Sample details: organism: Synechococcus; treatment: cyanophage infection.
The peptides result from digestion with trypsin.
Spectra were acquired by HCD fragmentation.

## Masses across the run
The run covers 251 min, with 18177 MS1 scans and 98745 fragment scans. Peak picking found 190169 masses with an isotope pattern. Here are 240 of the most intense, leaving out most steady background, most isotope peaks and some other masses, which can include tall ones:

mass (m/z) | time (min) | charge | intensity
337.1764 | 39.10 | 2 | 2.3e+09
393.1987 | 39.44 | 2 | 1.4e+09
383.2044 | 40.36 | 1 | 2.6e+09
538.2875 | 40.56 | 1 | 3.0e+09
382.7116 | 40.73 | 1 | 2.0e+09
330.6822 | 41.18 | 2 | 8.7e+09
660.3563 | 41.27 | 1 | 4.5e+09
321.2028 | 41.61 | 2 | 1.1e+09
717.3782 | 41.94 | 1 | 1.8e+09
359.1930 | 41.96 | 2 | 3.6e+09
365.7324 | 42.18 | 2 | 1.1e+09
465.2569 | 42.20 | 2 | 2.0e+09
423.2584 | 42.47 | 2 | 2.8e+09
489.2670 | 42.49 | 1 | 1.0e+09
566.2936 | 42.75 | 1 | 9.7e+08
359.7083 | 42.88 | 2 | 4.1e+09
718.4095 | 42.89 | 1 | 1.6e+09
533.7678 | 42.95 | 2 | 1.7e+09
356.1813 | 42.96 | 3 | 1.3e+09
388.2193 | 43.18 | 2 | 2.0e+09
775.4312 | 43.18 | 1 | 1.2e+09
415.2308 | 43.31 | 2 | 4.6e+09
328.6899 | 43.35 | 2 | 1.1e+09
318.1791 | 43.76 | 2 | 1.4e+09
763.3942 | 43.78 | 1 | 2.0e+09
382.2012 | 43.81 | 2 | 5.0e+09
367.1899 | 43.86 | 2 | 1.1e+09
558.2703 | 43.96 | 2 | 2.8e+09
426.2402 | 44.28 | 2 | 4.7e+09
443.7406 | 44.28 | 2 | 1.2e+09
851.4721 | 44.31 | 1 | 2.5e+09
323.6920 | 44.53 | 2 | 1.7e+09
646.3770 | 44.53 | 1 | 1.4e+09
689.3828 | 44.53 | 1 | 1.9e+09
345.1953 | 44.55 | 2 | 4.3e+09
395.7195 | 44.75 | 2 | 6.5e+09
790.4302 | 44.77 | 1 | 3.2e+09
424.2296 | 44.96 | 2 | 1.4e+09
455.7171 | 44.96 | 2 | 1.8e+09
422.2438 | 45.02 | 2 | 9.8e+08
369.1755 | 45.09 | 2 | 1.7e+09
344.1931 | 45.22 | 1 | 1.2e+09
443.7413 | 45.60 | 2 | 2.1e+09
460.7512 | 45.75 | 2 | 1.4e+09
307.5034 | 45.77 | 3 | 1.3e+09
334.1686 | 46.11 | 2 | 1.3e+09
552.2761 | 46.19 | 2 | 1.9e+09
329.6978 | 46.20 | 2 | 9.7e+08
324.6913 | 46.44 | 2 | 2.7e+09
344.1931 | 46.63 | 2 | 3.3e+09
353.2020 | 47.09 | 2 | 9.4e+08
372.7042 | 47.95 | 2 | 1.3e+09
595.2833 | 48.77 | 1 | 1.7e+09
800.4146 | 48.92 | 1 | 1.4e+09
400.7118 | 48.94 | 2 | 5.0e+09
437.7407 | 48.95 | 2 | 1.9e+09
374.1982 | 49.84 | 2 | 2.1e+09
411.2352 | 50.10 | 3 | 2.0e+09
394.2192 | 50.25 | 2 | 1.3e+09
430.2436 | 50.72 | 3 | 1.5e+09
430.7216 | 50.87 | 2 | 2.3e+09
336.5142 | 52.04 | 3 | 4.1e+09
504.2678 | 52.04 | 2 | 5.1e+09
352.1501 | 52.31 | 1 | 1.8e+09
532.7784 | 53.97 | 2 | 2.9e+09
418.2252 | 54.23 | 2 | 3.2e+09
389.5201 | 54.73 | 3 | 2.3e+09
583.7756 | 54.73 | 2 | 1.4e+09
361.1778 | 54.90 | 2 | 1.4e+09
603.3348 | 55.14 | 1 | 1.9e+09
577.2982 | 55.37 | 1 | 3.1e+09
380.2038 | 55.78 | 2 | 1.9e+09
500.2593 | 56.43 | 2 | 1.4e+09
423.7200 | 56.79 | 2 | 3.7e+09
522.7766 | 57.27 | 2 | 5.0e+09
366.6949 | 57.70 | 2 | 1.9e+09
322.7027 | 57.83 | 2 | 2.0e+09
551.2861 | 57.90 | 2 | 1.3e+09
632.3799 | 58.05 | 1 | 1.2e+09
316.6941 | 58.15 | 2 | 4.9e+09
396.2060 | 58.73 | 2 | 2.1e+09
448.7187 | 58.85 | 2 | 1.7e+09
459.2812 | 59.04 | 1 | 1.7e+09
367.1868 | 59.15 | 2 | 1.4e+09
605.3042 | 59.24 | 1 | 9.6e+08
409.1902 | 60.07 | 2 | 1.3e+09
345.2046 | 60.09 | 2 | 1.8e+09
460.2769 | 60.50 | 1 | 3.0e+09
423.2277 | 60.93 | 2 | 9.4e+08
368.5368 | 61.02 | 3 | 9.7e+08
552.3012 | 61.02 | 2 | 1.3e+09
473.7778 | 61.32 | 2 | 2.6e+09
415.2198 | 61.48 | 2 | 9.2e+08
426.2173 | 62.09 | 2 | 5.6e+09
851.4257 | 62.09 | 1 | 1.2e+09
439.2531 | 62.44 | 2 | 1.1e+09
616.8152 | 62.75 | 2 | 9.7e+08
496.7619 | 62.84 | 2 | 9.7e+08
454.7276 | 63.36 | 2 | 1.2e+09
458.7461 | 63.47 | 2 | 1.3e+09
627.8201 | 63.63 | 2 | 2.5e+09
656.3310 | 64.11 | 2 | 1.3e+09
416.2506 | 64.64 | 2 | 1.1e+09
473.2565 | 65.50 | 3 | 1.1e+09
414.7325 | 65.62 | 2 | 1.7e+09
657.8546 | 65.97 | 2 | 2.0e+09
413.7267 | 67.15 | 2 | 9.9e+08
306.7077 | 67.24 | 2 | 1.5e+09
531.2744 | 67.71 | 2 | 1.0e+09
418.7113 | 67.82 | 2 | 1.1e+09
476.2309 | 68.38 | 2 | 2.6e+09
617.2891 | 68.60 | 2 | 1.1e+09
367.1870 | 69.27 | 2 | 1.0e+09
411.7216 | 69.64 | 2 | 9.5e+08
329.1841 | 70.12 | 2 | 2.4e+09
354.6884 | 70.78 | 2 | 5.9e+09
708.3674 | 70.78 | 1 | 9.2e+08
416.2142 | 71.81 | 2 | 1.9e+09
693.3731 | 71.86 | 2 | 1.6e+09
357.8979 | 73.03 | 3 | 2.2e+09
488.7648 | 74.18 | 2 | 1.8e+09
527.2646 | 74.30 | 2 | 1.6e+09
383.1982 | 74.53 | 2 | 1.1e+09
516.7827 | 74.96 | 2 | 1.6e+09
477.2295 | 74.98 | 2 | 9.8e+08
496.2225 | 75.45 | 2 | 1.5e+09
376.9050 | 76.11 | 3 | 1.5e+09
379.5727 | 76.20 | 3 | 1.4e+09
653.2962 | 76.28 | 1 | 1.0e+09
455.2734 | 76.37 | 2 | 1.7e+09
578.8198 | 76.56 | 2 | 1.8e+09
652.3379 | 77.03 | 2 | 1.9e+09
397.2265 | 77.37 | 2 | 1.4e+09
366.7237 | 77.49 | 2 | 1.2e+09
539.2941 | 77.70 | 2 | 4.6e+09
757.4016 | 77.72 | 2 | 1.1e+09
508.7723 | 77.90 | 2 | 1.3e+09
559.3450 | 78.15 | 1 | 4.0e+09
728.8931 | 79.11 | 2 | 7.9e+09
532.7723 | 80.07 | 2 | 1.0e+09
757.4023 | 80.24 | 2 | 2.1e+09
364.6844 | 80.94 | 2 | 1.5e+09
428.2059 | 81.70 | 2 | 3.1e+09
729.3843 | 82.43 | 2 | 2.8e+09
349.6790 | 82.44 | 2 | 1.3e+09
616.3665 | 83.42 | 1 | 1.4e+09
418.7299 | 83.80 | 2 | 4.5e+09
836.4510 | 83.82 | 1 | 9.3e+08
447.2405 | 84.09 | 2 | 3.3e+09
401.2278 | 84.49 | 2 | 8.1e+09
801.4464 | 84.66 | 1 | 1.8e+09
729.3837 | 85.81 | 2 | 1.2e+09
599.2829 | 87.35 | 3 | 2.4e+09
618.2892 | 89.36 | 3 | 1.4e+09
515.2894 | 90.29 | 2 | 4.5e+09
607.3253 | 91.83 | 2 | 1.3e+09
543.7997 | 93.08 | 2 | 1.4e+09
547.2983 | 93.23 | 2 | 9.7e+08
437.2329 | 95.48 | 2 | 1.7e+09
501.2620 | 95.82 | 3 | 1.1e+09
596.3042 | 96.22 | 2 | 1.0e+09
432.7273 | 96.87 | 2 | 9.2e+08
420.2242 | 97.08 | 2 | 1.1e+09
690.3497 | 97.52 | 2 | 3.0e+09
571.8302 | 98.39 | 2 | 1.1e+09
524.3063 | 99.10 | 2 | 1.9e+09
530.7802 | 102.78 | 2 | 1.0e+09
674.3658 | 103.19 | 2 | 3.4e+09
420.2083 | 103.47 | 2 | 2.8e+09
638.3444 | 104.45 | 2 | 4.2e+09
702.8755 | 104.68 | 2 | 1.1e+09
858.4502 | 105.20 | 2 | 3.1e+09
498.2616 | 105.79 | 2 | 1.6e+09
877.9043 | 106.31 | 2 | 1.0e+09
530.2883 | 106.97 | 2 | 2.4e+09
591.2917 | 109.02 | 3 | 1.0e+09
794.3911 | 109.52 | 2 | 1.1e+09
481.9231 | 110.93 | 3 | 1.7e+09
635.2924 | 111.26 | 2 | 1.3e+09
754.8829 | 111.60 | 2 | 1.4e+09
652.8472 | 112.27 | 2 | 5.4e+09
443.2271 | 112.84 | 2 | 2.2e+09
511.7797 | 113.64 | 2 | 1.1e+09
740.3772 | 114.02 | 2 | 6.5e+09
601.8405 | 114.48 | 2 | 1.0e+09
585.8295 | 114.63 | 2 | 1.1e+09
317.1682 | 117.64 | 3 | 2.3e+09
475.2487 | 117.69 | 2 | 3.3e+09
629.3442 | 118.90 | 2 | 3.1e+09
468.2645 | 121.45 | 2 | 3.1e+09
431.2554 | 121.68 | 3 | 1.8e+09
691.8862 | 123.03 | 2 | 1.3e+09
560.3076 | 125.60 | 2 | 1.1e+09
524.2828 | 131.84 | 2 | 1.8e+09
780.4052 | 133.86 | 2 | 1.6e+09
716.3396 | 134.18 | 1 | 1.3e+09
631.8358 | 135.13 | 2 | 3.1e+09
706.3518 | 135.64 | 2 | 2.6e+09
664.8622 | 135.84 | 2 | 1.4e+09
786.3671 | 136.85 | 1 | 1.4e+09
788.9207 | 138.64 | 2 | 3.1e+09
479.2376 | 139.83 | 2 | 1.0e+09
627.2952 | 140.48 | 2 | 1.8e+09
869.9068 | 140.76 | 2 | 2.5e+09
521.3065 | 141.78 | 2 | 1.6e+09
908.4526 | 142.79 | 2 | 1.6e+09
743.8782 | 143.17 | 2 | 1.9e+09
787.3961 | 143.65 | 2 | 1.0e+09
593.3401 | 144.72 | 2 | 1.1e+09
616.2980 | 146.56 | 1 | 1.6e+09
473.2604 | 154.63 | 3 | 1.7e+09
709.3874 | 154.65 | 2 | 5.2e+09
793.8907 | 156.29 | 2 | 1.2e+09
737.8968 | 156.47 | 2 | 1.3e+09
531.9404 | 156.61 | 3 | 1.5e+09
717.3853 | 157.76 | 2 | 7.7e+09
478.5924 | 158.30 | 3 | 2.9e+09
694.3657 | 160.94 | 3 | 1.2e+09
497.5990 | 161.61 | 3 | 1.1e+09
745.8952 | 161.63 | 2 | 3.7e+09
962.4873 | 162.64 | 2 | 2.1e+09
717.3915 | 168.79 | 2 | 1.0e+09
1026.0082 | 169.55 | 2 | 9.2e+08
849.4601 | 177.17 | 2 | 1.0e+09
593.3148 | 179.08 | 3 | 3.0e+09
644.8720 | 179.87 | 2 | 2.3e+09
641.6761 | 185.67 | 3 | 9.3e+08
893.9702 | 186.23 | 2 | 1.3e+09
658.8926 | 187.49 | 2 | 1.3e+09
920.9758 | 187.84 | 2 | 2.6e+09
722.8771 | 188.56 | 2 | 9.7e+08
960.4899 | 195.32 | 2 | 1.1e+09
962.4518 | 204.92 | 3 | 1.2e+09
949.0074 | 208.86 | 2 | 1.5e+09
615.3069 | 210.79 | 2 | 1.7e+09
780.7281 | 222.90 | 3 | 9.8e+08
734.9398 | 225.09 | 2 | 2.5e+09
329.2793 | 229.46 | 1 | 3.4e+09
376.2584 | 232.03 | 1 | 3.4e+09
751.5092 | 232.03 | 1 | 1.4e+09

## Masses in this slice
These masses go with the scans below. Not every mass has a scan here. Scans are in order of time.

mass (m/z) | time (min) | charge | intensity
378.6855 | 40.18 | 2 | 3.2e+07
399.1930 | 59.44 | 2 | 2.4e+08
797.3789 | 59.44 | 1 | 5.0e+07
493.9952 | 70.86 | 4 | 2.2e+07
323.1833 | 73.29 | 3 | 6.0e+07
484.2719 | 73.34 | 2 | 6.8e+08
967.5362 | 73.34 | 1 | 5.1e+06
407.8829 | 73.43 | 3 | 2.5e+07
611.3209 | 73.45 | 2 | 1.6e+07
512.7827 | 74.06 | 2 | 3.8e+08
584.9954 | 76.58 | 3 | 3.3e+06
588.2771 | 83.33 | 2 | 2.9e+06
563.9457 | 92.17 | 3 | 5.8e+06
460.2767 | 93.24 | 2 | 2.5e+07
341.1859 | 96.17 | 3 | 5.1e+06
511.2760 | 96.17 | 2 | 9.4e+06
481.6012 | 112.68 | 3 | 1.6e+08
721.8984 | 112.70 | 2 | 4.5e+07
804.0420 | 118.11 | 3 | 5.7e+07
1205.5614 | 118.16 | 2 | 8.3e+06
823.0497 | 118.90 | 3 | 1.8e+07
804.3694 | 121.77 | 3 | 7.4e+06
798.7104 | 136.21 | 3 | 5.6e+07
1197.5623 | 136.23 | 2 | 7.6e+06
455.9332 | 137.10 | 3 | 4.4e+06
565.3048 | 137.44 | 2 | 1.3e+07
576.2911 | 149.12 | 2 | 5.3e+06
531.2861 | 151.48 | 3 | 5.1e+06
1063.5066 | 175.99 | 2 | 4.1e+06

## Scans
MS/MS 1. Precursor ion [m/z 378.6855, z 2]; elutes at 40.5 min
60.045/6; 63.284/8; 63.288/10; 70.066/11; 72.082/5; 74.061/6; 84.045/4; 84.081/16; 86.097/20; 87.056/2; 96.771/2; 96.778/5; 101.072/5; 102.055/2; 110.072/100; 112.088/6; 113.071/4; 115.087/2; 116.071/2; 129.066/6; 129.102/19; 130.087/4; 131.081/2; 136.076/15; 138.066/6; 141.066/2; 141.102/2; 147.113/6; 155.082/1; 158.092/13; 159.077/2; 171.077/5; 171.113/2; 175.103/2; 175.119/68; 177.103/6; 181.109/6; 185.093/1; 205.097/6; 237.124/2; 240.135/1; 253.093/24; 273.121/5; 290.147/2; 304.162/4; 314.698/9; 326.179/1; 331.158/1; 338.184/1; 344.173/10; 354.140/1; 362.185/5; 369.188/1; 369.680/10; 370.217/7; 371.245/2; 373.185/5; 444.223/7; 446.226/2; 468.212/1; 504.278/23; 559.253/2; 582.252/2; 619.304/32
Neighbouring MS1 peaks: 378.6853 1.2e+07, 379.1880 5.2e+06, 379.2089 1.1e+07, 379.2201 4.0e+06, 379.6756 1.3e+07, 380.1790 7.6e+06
Peptide call: TGNPPDR
Confidence: 80%
Peak annotations:
- 70.066: Imm-P
- 74.061: a1
- 87.056: Imm-N
- 112.088: Imm-R-NH3
- 131.081: a2
- 141.066: b2-H2O
- 158.092: y1-NH3
- 159.077: b2
- 175.119: y1
- 273.121: b3
- 290.147: y2
- 369.188: y3-H2O
- 369.680: prec-H2O++
- 582.252: b6

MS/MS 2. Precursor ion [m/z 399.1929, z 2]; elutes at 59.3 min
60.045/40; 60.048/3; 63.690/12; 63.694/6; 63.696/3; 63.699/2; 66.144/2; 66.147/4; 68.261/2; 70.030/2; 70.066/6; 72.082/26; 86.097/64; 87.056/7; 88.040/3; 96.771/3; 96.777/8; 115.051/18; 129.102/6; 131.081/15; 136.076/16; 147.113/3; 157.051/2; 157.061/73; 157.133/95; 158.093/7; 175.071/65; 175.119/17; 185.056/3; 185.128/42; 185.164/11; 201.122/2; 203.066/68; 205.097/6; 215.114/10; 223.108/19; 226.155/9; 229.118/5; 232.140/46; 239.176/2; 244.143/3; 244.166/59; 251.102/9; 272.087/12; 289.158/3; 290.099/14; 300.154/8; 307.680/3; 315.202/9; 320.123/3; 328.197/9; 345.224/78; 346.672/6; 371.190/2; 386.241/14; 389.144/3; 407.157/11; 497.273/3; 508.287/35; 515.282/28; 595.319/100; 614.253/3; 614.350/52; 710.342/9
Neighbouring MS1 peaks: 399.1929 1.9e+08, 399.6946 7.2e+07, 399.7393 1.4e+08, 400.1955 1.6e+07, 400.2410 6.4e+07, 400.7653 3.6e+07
Peptide call: SDSYLGR
Confidence: 99%
Peak annotations:
- 60.045: a1
- 86.097: Imm-L/I
- 88.040: Imm-D
- 136.076: Imm-Y
- 158.093: y1-NH3
- 175.071: a2
- 175.119: y1
- 185.056: b2-H2O
- 203.066: b2
- 215.114: y2-NH3
- 223.108: SY-CO internal
- 232.140: y2
- 251.102: SY internal
- 272.087: b3-H2O
- 289.158: y5-H2O++
- 290.099: b3
- 328.197: y3-NH3
- 345.224: y3
- 346.672: y6-H2O++
- 508.287: y4
- 595.319: y5
- 710.342: y6

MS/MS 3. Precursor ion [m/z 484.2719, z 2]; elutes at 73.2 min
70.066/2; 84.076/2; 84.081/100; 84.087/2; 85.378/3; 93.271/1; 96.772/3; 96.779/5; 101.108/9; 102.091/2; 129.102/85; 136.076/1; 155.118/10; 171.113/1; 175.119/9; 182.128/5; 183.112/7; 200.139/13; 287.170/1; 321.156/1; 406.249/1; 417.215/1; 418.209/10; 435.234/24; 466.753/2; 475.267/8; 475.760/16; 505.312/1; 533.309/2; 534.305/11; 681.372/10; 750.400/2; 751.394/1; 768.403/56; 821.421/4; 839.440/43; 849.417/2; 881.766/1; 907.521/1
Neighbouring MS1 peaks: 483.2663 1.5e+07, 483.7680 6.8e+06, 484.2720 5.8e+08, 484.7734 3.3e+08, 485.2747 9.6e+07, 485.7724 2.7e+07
Peptide call: KASFVPYR
Confidence: 99%
Peak annotations:
- 70.066: Imm-P
- 84.081: Imm-K-NH3
- 101.108: a1
- 136.076: Imm-Y
- 175.119: y1
- 182.128: b2-H2O
- 183.112: b2-NH3
- 200.139: b2
- 287.170: b3
- 321.156: y2-NH3
- 417.215: b4-NH3
- 418.209: y3-NH3
- 435.234: y3
- 475.267: prec-H2O++
- 475.760: prec-NH3++
- 505.312: a5
- 533.309: b5
- 534.305: y4
- 681.372: y5
- 750.400: y6-H2O
- 768.403: y6
- 821.421: y7-H2O
- 839.440: y7

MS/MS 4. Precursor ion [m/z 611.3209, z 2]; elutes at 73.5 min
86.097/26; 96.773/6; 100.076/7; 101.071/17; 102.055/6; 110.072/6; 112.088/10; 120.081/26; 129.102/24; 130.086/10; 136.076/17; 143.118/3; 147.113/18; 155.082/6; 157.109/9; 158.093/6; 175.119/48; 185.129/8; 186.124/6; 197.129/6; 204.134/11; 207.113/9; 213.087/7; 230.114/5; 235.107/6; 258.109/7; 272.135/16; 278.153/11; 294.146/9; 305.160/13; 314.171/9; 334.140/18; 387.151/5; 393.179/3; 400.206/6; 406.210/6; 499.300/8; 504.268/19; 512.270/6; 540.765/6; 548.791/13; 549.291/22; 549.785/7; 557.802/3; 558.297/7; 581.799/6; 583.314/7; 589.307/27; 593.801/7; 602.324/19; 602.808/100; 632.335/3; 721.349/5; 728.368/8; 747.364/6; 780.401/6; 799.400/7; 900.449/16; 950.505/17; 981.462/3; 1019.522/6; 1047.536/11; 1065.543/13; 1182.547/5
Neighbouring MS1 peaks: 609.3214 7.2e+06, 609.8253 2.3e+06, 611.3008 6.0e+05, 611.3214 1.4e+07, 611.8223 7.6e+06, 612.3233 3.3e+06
Peptide call: RDGLTGQATFR
Confidence: 99%
Peak annotations:
- 86.097: Imm-L/I
- 101.071: Imm-Q
- 112.088: Imm-R-NH3
- 120.081: Imm-F
- 157.109: y1-H2O
- 158.093: y1-NH3
- 175.119: y1
- 272.135: b2
- 305.160: y2-NH3
- 400.206: b8++
- 406.210: y3-NH3
- 602.808: prec-NH3++
- 728.368: b7
- 780.401: y7
- 799.400: b8
- 900.449: b9
- 950.505: y9

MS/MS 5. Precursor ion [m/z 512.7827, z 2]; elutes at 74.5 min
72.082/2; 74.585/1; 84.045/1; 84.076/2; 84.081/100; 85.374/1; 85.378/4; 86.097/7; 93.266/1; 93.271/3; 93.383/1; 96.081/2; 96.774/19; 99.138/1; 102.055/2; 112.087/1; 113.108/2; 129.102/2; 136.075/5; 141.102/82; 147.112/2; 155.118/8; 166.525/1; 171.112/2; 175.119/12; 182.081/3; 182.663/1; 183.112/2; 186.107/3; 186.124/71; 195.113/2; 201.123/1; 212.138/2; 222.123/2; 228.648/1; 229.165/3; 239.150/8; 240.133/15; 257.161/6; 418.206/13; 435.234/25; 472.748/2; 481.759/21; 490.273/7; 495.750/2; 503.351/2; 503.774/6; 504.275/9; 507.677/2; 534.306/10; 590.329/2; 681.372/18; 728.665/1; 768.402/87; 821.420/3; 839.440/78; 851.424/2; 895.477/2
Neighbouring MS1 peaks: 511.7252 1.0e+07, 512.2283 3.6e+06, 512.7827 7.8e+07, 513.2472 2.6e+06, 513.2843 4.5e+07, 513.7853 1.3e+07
Peptide call: K(cam)ASFVPYR
Confidence: 45%
Next best: (cam)-KASFVPYR 40%
Peak annotations (best match):
- 72.082: Imm-V
- 112.087: Imm-R-NH3
- 136.075: Imm-Y
- 175.119: y1
- 229.165: a2
- 239.150: b2-H2O
- 240.133: b2-NH3
- 257.161: b2
- 418.206: y3-NH3
- 435.234: y3
- 503.774: prec-H2O++
- 534.306: y4
- 590.329: b5
- 681.372: y5
- 768.402: y6
- 839.440: y7

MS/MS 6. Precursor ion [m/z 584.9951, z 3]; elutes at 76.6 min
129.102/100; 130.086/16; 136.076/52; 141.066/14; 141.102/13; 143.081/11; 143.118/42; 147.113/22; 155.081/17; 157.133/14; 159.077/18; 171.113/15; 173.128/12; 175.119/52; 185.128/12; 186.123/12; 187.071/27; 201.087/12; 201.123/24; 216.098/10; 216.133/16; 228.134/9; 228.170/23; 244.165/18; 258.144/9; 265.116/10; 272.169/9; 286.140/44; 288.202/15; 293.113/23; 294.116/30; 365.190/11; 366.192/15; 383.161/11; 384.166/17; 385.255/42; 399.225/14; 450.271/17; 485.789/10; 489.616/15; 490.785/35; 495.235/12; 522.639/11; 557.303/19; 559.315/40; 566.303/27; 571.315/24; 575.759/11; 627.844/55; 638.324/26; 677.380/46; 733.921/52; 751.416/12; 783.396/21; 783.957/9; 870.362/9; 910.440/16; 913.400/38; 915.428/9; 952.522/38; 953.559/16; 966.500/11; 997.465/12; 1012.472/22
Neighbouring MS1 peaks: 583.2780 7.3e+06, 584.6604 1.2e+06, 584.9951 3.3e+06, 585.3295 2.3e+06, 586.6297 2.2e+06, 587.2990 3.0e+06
Peptide call: DAVLVHHPLRPGVADR picked at isotope +1
Confidence: 90%
Peak annotations:
- 159.077: a2
- 175.119: y1
- 187.071: b2
- 228.134: GVA internal
- 258.144: a3
- 286.140: b3
- 399.225: b4
- 489.616: y13+++
- 490.785: y9++
- 522.639: y14+++
- 559.315: y10++
- 627.844: y11++
- 677.380: y12++
- 733.921: y13++

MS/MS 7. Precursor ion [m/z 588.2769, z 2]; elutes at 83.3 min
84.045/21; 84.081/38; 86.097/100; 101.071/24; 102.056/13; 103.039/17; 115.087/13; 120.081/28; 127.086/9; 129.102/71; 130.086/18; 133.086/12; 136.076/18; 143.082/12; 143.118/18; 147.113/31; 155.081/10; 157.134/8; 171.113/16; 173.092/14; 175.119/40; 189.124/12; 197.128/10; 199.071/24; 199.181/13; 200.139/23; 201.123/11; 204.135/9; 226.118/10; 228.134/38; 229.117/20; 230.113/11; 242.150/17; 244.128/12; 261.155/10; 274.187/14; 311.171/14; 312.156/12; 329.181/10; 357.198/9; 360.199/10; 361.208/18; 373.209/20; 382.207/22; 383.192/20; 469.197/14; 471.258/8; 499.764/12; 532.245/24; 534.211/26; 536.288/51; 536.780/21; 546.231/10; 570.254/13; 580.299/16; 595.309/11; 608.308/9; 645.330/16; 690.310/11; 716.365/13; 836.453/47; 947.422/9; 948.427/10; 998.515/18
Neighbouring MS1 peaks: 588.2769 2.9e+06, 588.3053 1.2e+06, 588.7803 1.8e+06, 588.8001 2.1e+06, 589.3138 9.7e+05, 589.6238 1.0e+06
Peptide call: IDAC(cam)ALGN(deam)GAGR
Confidence: 80%
Peak annotations:
- 86.097: Imm-L/I
- 175.119: y1
- 201.123: a2
- 229.117: b2
- 360.199: y4
- 532.245: y6
- 645.330: y7
- 716.365: y8
- 947.422: y10
- 948.427: y10 13C

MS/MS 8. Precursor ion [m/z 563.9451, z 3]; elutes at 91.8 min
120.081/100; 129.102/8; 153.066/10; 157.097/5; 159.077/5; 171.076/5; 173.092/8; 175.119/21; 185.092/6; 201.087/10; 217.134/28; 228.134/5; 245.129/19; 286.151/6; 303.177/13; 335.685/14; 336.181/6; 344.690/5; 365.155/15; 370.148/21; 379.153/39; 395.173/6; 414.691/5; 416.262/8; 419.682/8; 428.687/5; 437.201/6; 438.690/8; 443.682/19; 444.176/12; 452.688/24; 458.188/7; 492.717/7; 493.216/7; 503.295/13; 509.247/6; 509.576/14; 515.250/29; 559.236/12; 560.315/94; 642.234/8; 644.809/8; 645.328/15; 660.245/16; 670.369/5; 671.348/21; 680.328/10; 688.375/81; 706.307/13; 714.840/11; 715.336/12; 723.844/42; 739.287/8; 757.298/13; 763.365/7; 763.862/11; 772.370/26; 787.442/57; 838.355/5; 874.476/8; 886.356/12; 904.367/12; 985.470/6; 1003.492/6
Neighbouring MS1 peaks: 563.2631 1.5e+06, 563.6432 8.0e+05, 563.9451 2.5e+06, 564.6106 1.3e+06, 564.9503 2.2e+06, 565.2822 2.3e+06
Peptide call: no reliable match

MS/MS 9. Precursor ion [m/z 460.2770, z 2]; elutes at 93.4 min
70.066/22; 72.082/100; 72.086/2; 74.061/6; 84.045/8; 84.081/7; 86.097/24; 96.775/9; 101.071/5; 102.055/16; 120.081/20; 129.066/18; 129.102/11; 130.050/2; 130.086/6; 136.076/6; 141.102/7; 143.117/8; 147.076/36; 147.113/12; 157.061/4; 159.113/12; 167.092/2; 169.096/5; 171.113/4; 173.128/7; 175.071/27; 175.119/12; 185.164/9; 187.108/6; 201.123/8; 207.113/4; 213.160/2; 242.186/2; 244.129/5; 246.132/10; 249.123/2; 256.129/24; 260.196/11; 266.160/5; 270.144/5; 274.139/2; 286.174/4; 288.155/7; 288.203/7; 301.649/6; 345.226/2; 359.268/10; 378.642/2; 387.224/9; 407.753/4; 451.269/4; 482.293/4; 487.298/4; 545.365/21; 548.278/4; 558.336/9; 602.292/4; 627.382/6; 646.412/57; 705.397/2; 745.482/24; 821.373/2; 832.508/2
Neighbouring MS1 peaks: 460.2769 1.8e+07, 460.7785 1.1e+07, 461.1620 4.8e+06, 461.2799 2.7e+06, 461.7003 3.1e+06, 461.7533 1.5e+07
Peptide call: SSVTSVVLK
Confidence: 99%
Peak annotations:
- 72.082: Imm-V
- 74.061: Imm-T
- 84.081: Imm-K-NH3
- 86.097: Imm-L/I
- 129.102: y1-H2O
- 130.086: y1-NH3
- 147.076: a2
- 147.113: y1
- 157.061: b2-H2O
- 159.113: SV-CO internal
- 169.096: SV-H2O internal
- 173.128: VT-CO internal
- 175.071: b2
- 185.164: VL-CO internal
- 187.108: SV internal
- 201.123: VT internal
- 213.160: VL internal
- 242.186: y2-H2O
- 256.129: b3-H2O
- 260.196: y2
- 270.144: SVT-H2O internal
- 274.139: b3
- 286.174: SVV internal
- 288.155: SVT internal
- 359.268: y3
- 387.224: VTSV internal
- 407.753: y8-H2O++
- 451.269: prec-H2O++
- 545.365: y5
- 646.412: y6
- 745.482: y7
- 832.508: y8

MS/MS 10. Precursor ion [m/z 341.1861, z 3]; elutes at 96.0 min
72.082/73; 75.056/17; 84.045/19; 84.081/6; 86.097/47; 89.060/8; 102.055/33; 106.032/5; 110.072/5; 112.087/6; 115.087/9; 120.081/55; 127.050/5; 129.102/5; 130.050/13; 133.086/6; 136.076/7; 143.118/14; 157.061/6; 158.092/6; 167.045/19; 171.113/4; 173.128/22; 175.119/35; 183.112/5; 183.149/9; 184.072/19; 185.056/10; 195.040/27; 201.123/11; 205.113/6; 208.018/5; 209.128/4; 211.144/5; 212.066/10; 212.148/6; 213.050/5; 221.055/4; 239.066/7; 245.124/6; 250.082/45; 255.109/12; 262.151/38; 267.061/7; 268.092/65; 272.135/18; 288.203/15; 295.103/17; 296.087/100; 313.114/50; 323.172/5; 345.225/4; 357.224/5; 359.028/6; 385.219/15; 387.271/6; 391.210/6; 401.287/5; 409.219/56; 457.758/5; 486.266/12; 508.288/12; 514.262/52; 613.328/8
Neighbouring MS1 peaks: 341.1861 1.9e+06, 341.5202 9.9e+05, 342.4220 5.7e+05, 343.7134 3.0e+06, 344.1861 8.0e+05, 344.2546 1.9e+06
Peptide call: DRLEVFSR
Confidence: 99%
Peak annotations:
- 72.082: Imm-V
- 84.045: Imm-E-H2O
- 86.097: Imm-L/I
- 102.055: Imm-E
- 112.087: Imm-R-NH3
- 120.081: Imm-F
- 158.092: y1-NH3
- 175.119: y1
- 205.113: y3++
- 245.124: y2-NH3
- 255.109: b2-NH3
- 262.151: y2
- 272.135: b2
- 357.224: a3
- 385.219: b3
- 391.210: y3-H2O
- 409.219: y3
- 486.266: a4
- 508.288: y4
- 514.262: b4
- 613.328: b5

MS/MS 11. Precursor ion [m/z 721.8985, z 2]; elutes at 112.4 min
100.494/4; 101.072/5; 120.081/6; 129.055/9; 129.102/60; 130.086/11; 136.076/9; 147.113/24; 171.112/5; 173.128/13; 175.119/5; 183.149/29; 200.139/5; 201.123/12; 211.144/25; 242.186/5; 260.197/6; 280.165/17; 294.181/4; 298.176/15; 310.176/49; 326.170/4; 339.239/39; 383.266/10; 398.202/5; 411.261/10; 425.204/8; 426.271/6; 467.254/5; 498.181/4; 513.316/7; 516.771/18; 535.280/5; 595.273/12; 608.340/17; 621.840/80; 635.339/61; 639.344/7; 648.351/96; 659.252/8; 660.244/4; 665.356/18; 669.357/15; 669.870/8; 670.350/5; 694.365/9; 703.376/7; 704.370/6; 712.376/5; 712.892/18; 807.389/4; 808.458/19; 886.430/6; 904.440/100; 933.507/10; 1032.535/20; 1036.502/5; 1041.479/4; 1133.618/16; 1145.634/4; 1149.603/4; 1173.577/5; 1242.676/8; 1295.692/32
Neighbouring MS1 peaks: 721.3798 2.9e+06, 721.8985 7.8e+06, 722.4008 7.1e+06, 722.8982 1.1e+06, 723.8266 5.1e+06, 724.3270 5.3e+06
Peptide call: LSPIKPGDPIDYK
Confidence: 99%
Peak annotations:
- 129.102: y1-H2O
- 130.086: y1-NH3
- 136.076: Imm-Y
- 147.113: y1
- 173.128: a2
- 183.149: PI-CO internal
- 201.123: b2
- 211.144: PI internal
- 242.186: IK internal
- 280.165: b3-H2O
- 298.176: b3
- 310.176: y2
- 326.170: DPI internal
- 339.239: PIK internal
- 383.266: a4
- 398.202: KPGD internal
- 411.261: b4
- 425.204: y3
- 426.271: SPIK internal
- 516.771: y9++
- 595.273: PGDPID internal
- 608.340: PIKPGD internal
- 621.840: y11++
- 635.339: y5
- 665.356: y12++
- 712.892: prec-H2O++
- 807.389: y7
- 808.458: b8
- 886.430: y8-H2O
- 904.440: y8
- 1032.535: y9
- 1133.618: b11
- 1242.676: y11

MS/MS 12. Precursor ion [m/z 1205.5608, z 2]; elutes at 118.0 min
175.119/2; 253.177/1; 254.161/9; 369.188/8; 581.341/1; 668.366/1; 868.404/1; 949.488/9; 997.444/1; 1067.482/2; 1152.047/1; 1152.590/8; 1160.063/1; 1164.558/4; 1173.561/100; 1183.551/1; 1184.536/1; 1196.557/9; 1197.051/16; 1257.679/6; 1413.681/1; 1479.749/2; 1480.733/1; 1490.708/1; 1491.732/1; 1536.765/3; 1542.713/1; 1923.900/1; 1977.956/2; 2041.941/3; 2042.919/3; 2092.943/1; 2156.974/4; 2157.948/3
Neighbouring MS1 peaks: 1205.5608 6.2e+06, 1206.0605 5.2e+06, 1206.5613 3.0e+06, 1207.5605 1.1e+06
Peptide call: RPDVISPGGNAYGEEM(ox)TATC(cam)LR
Confidence: 90%
Peak annotations:
- 175.119: y1
- 254.161: b2
- 369.188: b3
- 581.341: b5
- 668.366: b6
- 868.404: y7
- 997.444: y8
- 1173.561: prec-CH4SO++
- 1196.557: prec-H2O++
- 1197.051: prec-NH3++
- 1413.681: b14
- 1542.713: b15
- 2041.941: y19
- 2156.974: y20

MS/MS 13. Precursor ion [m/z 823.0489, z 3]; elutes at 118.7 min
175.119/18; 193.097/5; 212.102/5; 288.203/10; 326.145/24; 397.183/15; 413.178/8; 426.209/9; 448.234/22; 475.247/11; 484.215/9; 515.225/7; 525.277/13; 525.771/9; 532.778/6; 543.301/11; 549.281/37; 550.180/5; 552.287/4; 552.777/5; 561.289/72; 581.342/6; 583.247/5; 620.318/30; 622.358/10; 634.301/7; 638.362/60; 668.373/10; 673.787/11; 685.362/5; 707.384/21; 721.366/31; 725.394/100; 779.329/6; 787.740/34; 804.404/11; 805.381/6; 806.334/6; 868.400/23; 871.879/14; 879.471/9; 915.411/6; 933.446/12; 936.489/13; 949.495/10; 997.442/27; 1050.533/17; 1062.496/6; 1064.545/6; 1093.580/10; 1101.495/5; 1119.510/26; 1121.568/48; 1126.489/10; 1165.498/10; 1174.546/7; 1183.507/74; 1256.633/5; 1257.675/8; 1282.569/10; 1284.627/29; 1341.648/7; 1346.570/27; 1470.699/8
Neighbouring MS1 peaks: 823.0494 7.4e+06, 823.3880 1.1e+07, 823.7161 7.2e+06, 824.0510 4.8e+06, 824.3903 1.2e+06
Peptide call: (cam)-RPDVISPGGNAYGEEM(ox)TATC(cam)LR
Confidence: 50%
Next best: RPD(cam)VISPGGNAYGEEM(ox)TATC(cam)LR 20%
Peak annotations (best match):
- 175.119: y1
- 212.102: PGG internal
- 288.203: y2
- 326.145: PGGN internal
- 397.183: PGGNA internal
- 426.209: b3
- 448.234: y3
- 525.277: b4
- 525.771: b10++
- 549.281: y4
- 552.287: b11-H2O++
- 552.777: b11-NH3++
- 561.289: b11++
- 583.247: y10-H2O++
- 620.318: y5
- 634.301: b12-NH3++
- 638.362: b5
- 673.787: y11++
- 707.384: b6-H2O
- 721.366: y6
- 725.394: b6
- 804.404: y7-CH4SO
- 868.400: y7
- 871.879: y16++
- 879.471: b8
- 933.446: y8-CH4SO
- 936.489: b9
- 997.442: y8
- 1050.533: b10
- 1093.580: a11
- 1119.510: y10-CH4SO
- 1121.568: b11
- 1126.489: y9
- 1165.498: y10-H2O
- 1183.507: y10
- 1256.633: a12
- 1282.569: y11-CH4SO
- 1284.627: b12
- 1341.648: b13
- 1346.570: y11
- 1470.699: b14

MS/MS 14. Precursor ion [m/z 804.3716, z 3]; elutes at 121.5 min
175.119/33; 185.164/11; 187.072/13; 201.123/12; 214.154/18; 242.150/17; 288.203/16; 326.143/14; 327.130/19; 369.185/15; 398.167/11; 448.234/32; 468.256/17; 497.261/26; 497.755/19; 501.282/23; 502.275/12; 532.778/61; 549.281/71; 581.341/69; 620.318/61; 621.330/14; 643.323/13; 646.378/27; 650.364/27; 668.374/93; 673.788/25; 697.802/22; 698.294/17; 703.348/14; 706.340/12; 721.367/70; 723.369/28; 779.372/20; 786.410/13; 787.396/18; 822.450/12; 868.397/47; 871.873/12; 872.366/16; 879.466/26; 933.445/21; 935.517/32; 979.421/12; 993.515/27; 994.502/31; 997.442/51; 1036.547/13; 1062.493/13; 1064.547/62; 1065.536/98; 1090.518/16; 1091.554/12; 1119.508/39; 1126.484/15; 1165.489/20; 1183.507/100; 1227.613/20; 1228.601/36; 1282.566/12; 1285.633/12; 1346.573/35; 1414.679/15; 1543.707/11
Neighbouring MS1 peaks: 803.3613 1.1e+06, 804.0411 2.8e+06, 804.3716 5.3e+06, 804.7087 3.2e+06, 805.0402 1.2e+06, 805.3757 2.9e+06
Compared with scan 12, the neutral mass is about 0.99 Da heavier. The peaks in common include scan 12's b3, b5, b6, y1, y7 and y8. Shifted by that mass: scan 12's b14 to 1414.679, b15 to 1543.707.
Peptide call: RPDVISPGGN(deam)AYGEEM(ox)TATC(cam)LR
Confidence: 75%
Next best: RPDVISPGGNAYGEEM(ox)TATC(cam)LR picked at isotope +1 15%
Peak annotations (best match):
- 175.119: y1
- 187.072: N(deam)A internal
- 201.123: IS internal
- 288.203: y2
- 327.130: PGGN(deam) internal
- 369.185: b3
- 398.167: PGGN(deam)A internal
- 448.234: y3
- 468.256: b4
- 497.755: b10++
- 549.281: y4
- 581.341: b5
- 620.318: y5
- 643.323: b13++
- 650.364: b6-H2O
- 668.374: b6
- 673.788: y11++
- 703.348: y6-H2O
- 721.367: y6
- 822.450: b8
- 868.397: y7
- 872.366: y16++
- 879.466: b9
- 933.445: y8-CH4SO
- 979.421: y8-H2O
- 994.502: b10
- 997.442: y8
- 1062.493: y9-CH4SO
- 1065.536: b11
- 1119.508: y21-NH3++
- 1126.484: y9
- 1165.489: y10-H2O
- 1183.507: y10
- 1228.601: b12
- 1282.566: y11-CH4SO
- 1285.633: b13
- 1346.573: y11
- 1414.679: b14
- 1543.707: b15

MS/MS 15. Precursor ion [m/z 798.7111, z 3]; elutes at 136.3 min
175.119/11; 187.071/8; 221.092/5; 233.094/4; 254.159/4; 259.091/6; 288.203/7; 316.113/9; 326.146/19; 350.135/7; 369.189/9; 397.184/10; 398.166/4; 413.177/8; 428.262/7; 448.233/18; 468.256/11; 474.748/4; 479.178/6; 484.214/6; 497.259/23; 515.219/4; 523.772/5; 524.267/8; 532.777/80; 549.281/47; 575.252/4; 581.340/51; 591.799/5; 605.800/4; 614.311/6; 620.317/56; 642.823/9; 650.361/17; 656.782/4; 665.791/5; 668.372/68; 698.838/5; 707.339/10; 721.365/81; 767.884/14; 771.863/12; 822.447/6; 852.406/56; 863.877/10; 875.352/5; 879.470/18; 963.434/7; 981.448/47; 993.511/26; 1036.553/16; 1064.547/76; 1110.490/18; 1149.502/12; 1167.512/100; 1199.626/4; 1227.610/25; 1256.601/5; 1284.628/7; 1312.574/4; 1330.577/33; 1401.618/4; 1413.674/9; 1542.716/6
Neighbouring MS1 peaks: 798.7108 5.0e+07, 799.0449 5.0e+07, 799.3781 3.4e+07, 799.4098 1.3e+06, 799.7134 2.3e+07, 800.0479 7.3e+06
Relative to scan 12, this peptide measures about 16.00 Da lighter. Recurring here: scan 12's b2, b3, b5, b6, b14, b15 and y1. Shifted by that mass: that scan's y7 to 852.406, y8 to 981.448.
Peptide call: RPDVISPGGNAYGEEMTATC(cam)LR
Confidence: 99%
Peak annotations:
- 175.119: y1
- 187.071: GE internal
- 221.092: YG internal
- 233.094: MT internal
- 254.159: b2
- 259.091: EE internal
- 288.203: y2
- 316.113: GEE internal
- 326.146: PGGN internal
- 350.135: YGE internal
- 369.189: b3
- 397.184: PGGNA internal
- 448.233: y3
- 468.256: b4
- 479.178: YGEE internal
- 497.259: b10++
- 523.772: b11-H2O++
- 524.267: b11-NH3++
- 532.777: b11++
- 549.281: y4
- 575.252: y10-H2O++
- 581.340: b5
- 605.800: b12-NH3++
- 614.311: b12++
- 620.317: y5
- 642.823: b13++
- 650.361: b6-H2O
- 656.782: y11-H2O++
- 665.791: y11++
- 668.372: b6
- 707.339: b14++
- 721.365: y6
- 771.863: b15++
- 822.447: b8
- 852.406: y7
- 863.877: y16++
- 879.470: b9
- 963.434: y8-H2O
- 981.448: y8
- 993.511: b10
- 1036.553: a11
- 1064.547: b11
- 1110.490: y9
- 1149.502: y10-H2O
- 1167.512: y10
- 1227.610: b12
- 1284.628: b13
- 1312.574: y11-H2O
- 1330.577: y11
- 1401.618: y12
- 1413.674: b14
- 1542.716: b15

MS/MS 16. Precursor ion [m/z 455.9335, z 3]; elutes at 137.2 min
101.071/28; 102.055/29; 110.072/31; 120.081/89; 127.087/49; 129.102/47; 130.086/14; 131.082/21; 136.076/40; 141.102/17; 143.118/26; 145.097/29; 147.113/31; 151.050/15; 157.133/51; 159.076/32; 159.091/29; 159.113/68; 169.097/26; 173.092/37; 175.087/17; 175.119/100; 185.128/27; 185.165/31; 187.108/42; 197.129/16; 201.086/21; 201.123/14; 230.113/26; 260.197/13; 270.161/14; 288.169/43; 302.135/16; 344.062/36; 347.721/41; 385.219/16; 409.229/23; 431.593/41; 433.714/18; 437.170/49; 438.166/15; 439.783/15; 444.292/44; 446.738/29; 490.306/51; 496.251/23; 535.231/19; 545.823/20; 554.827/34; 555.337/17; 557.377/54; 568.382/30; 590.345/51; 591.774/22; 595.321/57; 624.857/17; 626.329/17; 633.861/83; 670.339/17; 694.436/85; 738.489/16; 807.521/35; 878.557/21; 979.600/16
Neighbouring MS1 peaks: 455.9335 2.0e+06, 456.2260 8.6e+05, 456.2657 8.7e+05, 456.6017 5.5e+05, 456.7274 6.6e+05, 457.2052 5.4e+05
Peptide call: VSAETALHLAVVR
Confidence: 99%
Peak annotations:
- 102.055: Imm-E
- 110.072: Imm-H
- 159.113: a2
- 169.097: b2-H2O
- 175.119: y1
- 187.108: b2
- 302.135: AET internal
- 347.721: y6++
- 439.783: y8++
- 444.292: y4
- 490.306: y9++
- 545.823: y10-H2O++
- 554.827: y10++
- 557.377: y5
- 590.345: y11++
- 624.857: y12-H2O++
- 633.861: y12++
- 694.436: y6
- 807.521: y7
- 878.557: y8
- 979.600: y9

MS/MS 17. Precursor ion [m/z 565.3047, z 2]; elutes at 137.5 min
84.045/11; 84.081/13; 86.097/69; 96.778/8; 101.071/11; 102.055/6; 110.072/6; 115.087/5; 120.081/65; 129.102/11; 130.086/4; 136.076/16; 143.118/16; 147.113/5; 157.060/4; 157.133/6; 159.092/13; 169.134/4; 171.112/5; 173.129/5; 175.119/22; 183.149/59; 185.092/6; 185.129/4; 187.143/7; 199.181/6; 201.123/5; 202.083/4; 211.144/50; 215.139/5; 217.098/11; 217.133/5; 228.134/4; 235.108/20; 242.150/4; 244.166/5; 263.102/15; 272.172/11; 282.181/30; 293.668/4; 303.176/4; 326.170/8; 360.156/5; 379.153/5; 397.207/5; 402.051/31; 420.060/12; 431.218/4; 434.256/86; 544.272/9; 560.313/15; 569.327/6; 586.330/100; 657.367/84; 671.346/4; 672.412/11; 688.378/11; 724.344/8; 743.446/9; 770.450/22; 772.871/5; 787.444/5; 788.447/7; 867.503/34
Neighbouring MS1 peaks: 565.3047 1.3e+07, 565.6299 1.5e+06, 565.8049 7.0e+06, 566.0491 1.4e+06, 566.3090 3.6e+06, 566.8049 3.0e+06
Peptide call: FDPLAPNSLR
Confidence: 99%
Peak annotations:
- 86.097: Imm-L/I
- 120.081: Imm-F
- 157.133: LA-CO internal
- 173.129: SL-CO internal
- 175.119: y1
- 183.149: PL-CO internal
- 185.129: LA internal
- 201.123: SL internal
- 202.083: NS internal
- 211.144: PL internal
- 235.108: a2
- 263.102: b2
- 282.181: PLA internal
- 293.668: y5++
- 326.170: DPL internal
- 360.156: b3
- 397.207: DPLA internal
- 434.256: y8++
- 544.272: b5
- 586.330: y5
- 657.367: y6
- 770.450: y7
- 867.503: y8

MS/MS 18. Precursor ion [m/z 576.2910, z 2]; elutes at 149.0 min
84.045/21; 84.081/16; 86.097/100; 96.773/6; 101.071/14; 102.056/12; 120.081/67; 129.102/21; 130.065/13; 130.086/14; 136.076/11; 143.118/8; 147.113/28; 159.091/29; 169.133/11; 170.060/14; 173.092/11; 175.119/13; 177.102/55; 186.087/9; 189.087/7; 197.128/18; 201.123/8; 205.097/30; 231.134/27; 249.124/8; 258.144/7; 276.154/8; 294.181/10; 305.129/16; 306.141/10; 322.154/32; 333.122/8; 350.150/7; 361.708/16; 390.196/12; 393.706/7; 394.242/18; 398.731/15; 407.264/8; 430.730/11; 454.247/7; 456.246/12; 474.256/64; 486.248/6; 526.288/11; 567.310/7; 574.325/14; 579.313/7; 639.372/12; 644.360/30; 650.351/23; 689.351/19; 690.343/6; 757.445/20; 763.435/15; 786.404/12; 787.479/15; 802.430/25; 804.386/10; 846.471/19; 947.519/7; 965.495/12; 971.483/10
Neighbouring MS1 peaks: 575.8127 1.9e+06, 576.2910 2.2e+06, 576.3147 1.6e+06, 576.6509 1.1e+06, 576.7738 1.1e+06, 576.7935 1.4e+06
Peptide call: WYLDAINEK
Confidence: 99%
Peak annotations:
- 84.045: Imm-E-H2O
- 84.081: Imm-K-NH3
- 86.097: Imm-L/I
- 102.056: Imm-E
- 129.102: y1-H2O
- 130.086: y1-NH3
- 136.076: Imm-Y
- 147.113: y1
- 159.091: Imm-W
- 258.144: y2-H2O
- 276.154: y2
- 322.154: a2
- 350.150: b2
- 390.196: y3
- 486.248: y4-NH3
- 574.325: y5
- 689.351: y6
- 802.430: y7
- 965.495: y8

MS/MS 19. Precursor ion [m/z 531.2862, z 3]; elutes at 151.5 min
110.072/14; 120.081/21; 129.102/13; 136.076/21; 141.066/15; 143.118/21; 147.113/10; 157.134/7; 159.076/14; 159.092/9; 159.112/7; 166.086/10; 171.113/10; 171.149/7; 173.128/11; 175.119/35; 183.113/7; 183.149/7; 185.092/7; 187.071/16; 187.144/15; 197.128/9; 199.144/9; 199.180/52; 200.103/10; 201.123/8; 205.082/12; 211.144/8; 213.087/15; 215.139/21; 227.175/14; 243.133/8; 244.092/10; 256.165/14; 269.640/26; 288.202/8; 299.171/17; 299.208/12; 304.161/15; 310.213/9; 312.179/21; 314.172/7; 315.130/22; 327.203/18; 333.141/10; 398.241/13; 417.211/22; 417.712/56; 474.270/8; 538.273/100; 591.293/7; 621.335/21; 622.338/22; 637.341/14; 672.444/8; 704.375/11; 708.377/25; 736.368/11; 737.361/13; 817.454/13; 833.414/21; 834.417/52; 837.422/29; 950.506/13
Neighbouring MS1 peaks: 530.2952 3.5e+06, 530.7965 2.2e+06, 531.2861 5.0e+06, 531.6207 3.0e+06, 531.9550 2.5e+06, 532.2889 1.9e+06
Peptide call: ADQLTLLEAVPEHR
Confidence: 99%
Peak annotations:
- 110.072: Imm-H
- 159.076: a2
- 175.119: y1
- 187.071: b2
- 269.640: y4++
- 312.179: y2
- 314.172: LEA internal
- 315.130: b3
- 538.273: y4
- 637.341: y5
- 708.377: y6
- 837.422: y7
- 950.506: y8

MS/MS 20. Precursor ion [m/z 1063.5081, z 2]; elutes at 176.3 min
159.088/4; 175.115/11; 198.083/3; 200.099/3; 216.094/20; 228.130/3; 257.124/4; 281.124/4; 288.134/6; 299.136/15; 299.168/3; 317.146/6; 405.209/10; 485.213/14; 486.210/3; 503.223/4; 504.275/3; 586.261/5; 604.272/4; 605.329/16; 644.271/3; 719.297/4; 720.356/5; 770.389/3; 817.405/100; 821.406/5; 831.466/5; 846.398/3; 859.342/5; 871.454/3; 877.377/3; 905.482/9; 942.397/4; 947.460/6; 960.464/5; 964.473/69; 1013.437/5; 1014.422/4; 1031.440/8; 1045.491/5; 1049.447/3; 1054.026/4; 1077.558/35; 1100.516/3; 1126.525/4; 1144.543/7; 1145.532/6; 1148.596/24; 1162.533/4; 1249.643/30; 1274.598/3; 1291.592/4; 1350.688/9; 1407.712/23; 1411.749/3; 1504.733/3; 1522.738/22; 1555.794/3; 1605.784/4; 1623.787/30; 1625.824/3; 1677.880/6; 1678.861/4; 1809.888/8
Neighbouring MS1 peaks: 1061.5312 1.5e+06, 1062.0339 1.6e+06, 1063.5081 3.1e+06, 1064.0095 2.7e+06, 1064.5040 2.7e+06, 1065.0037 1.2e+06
Peptide call: NTTWTDGTTALFPDTVTER
Confidence: 99%
Peak annotations:
- 288.134: TW internal
- 299.136: b3-H2O
- 317.146: b3
- 405.209: y3
- 485.213: b4-H2O
- 503.223: b4
- 504.275: y4
- 586.261: b5-H2O
- 604.272: b5
- 605.329: y5
- 719.297: b6
- 720.356: y6
- 817.405: y7
- 964.473: y8
- 1031.440: b10-H2O
- 1049.447: b10
- 1077.558: y9
- 1148.596: y10
- 1162.533: b11
- 1249.643: y11
- 1291.592: b12-H2O
- 1350.688: y12
- 1407.712: y13
- 1504.733: y14-H2O
- 1522.738: y14
- 1605.784: y15-H2O
- 1623.787: y15

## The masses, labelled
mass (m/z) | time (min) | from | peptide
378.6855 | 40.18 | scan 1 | TGNPPDR (uncertain)
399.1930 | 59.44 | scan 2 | SDSYLGR
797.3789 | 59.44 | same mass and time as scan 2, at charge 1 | SDSYLGR
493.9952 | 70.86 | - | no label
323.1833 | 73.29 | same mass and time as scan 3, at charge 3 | KASFVPYR
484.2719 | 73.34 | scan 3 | KASFVPYR
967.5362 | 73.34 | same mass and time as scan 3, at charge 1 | KASFVPYR
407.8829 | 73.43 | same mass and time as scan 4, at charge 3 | RDGLTGQATFR
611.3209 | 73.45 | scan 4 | RDGLTGQATFR
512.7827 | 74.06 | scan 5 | K(cam)ASFVPYR (site uncertain)
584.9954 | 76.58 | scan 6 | DAVLVHHPLRPGVADR picked at isotope +1
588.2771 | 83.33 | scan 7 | IDAC(cam)ALGN(deam)GAGR (uncertain)
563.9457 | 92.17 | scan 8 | no label
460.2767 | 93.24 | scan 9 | SSVTSVVLK
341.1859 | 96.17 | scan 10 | DRLEVFSR
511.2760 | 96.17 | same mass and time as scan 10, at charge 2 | DRLEVFSR
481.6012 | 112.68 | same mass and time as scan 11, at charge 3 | LSPIKPGDPIDYK
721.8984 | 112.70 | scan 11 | LSPIKPGDPIDYK
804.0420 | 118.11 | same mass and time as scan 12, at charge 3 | RPDVISPGGNAYGEEM(ox)TATC(cam)LR
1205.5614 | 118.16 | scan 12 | RPDVISPGGNAYGEEM(ox)TATC(cam)LR
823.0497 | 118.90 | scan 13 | (cam)-RPDVISPGGNAYGEEM(ox)TATC(cam)LR (only a guess)
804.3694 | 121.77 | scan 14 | RPDVISPGGN(deam)AYGEEM(ox)TATC(cam)LR (uncertain)
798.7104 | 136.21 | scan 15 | RPDVISPGGNAYGEEMTATC(cam)LR
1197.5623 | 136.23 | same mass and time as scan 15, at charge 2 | RPDVISPGGNAYGEEMTATC(cam)LR
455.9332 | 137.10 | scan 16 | VSAETALHLAVVR
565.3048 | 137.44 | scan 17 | FDPLAPNSLR
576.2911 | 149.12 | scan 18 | WYLDAINEK
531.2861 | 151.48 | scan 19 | ADQLTLLEAVPEHR
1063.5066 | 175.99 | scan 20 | NTTWTDGTTALFPDTVTER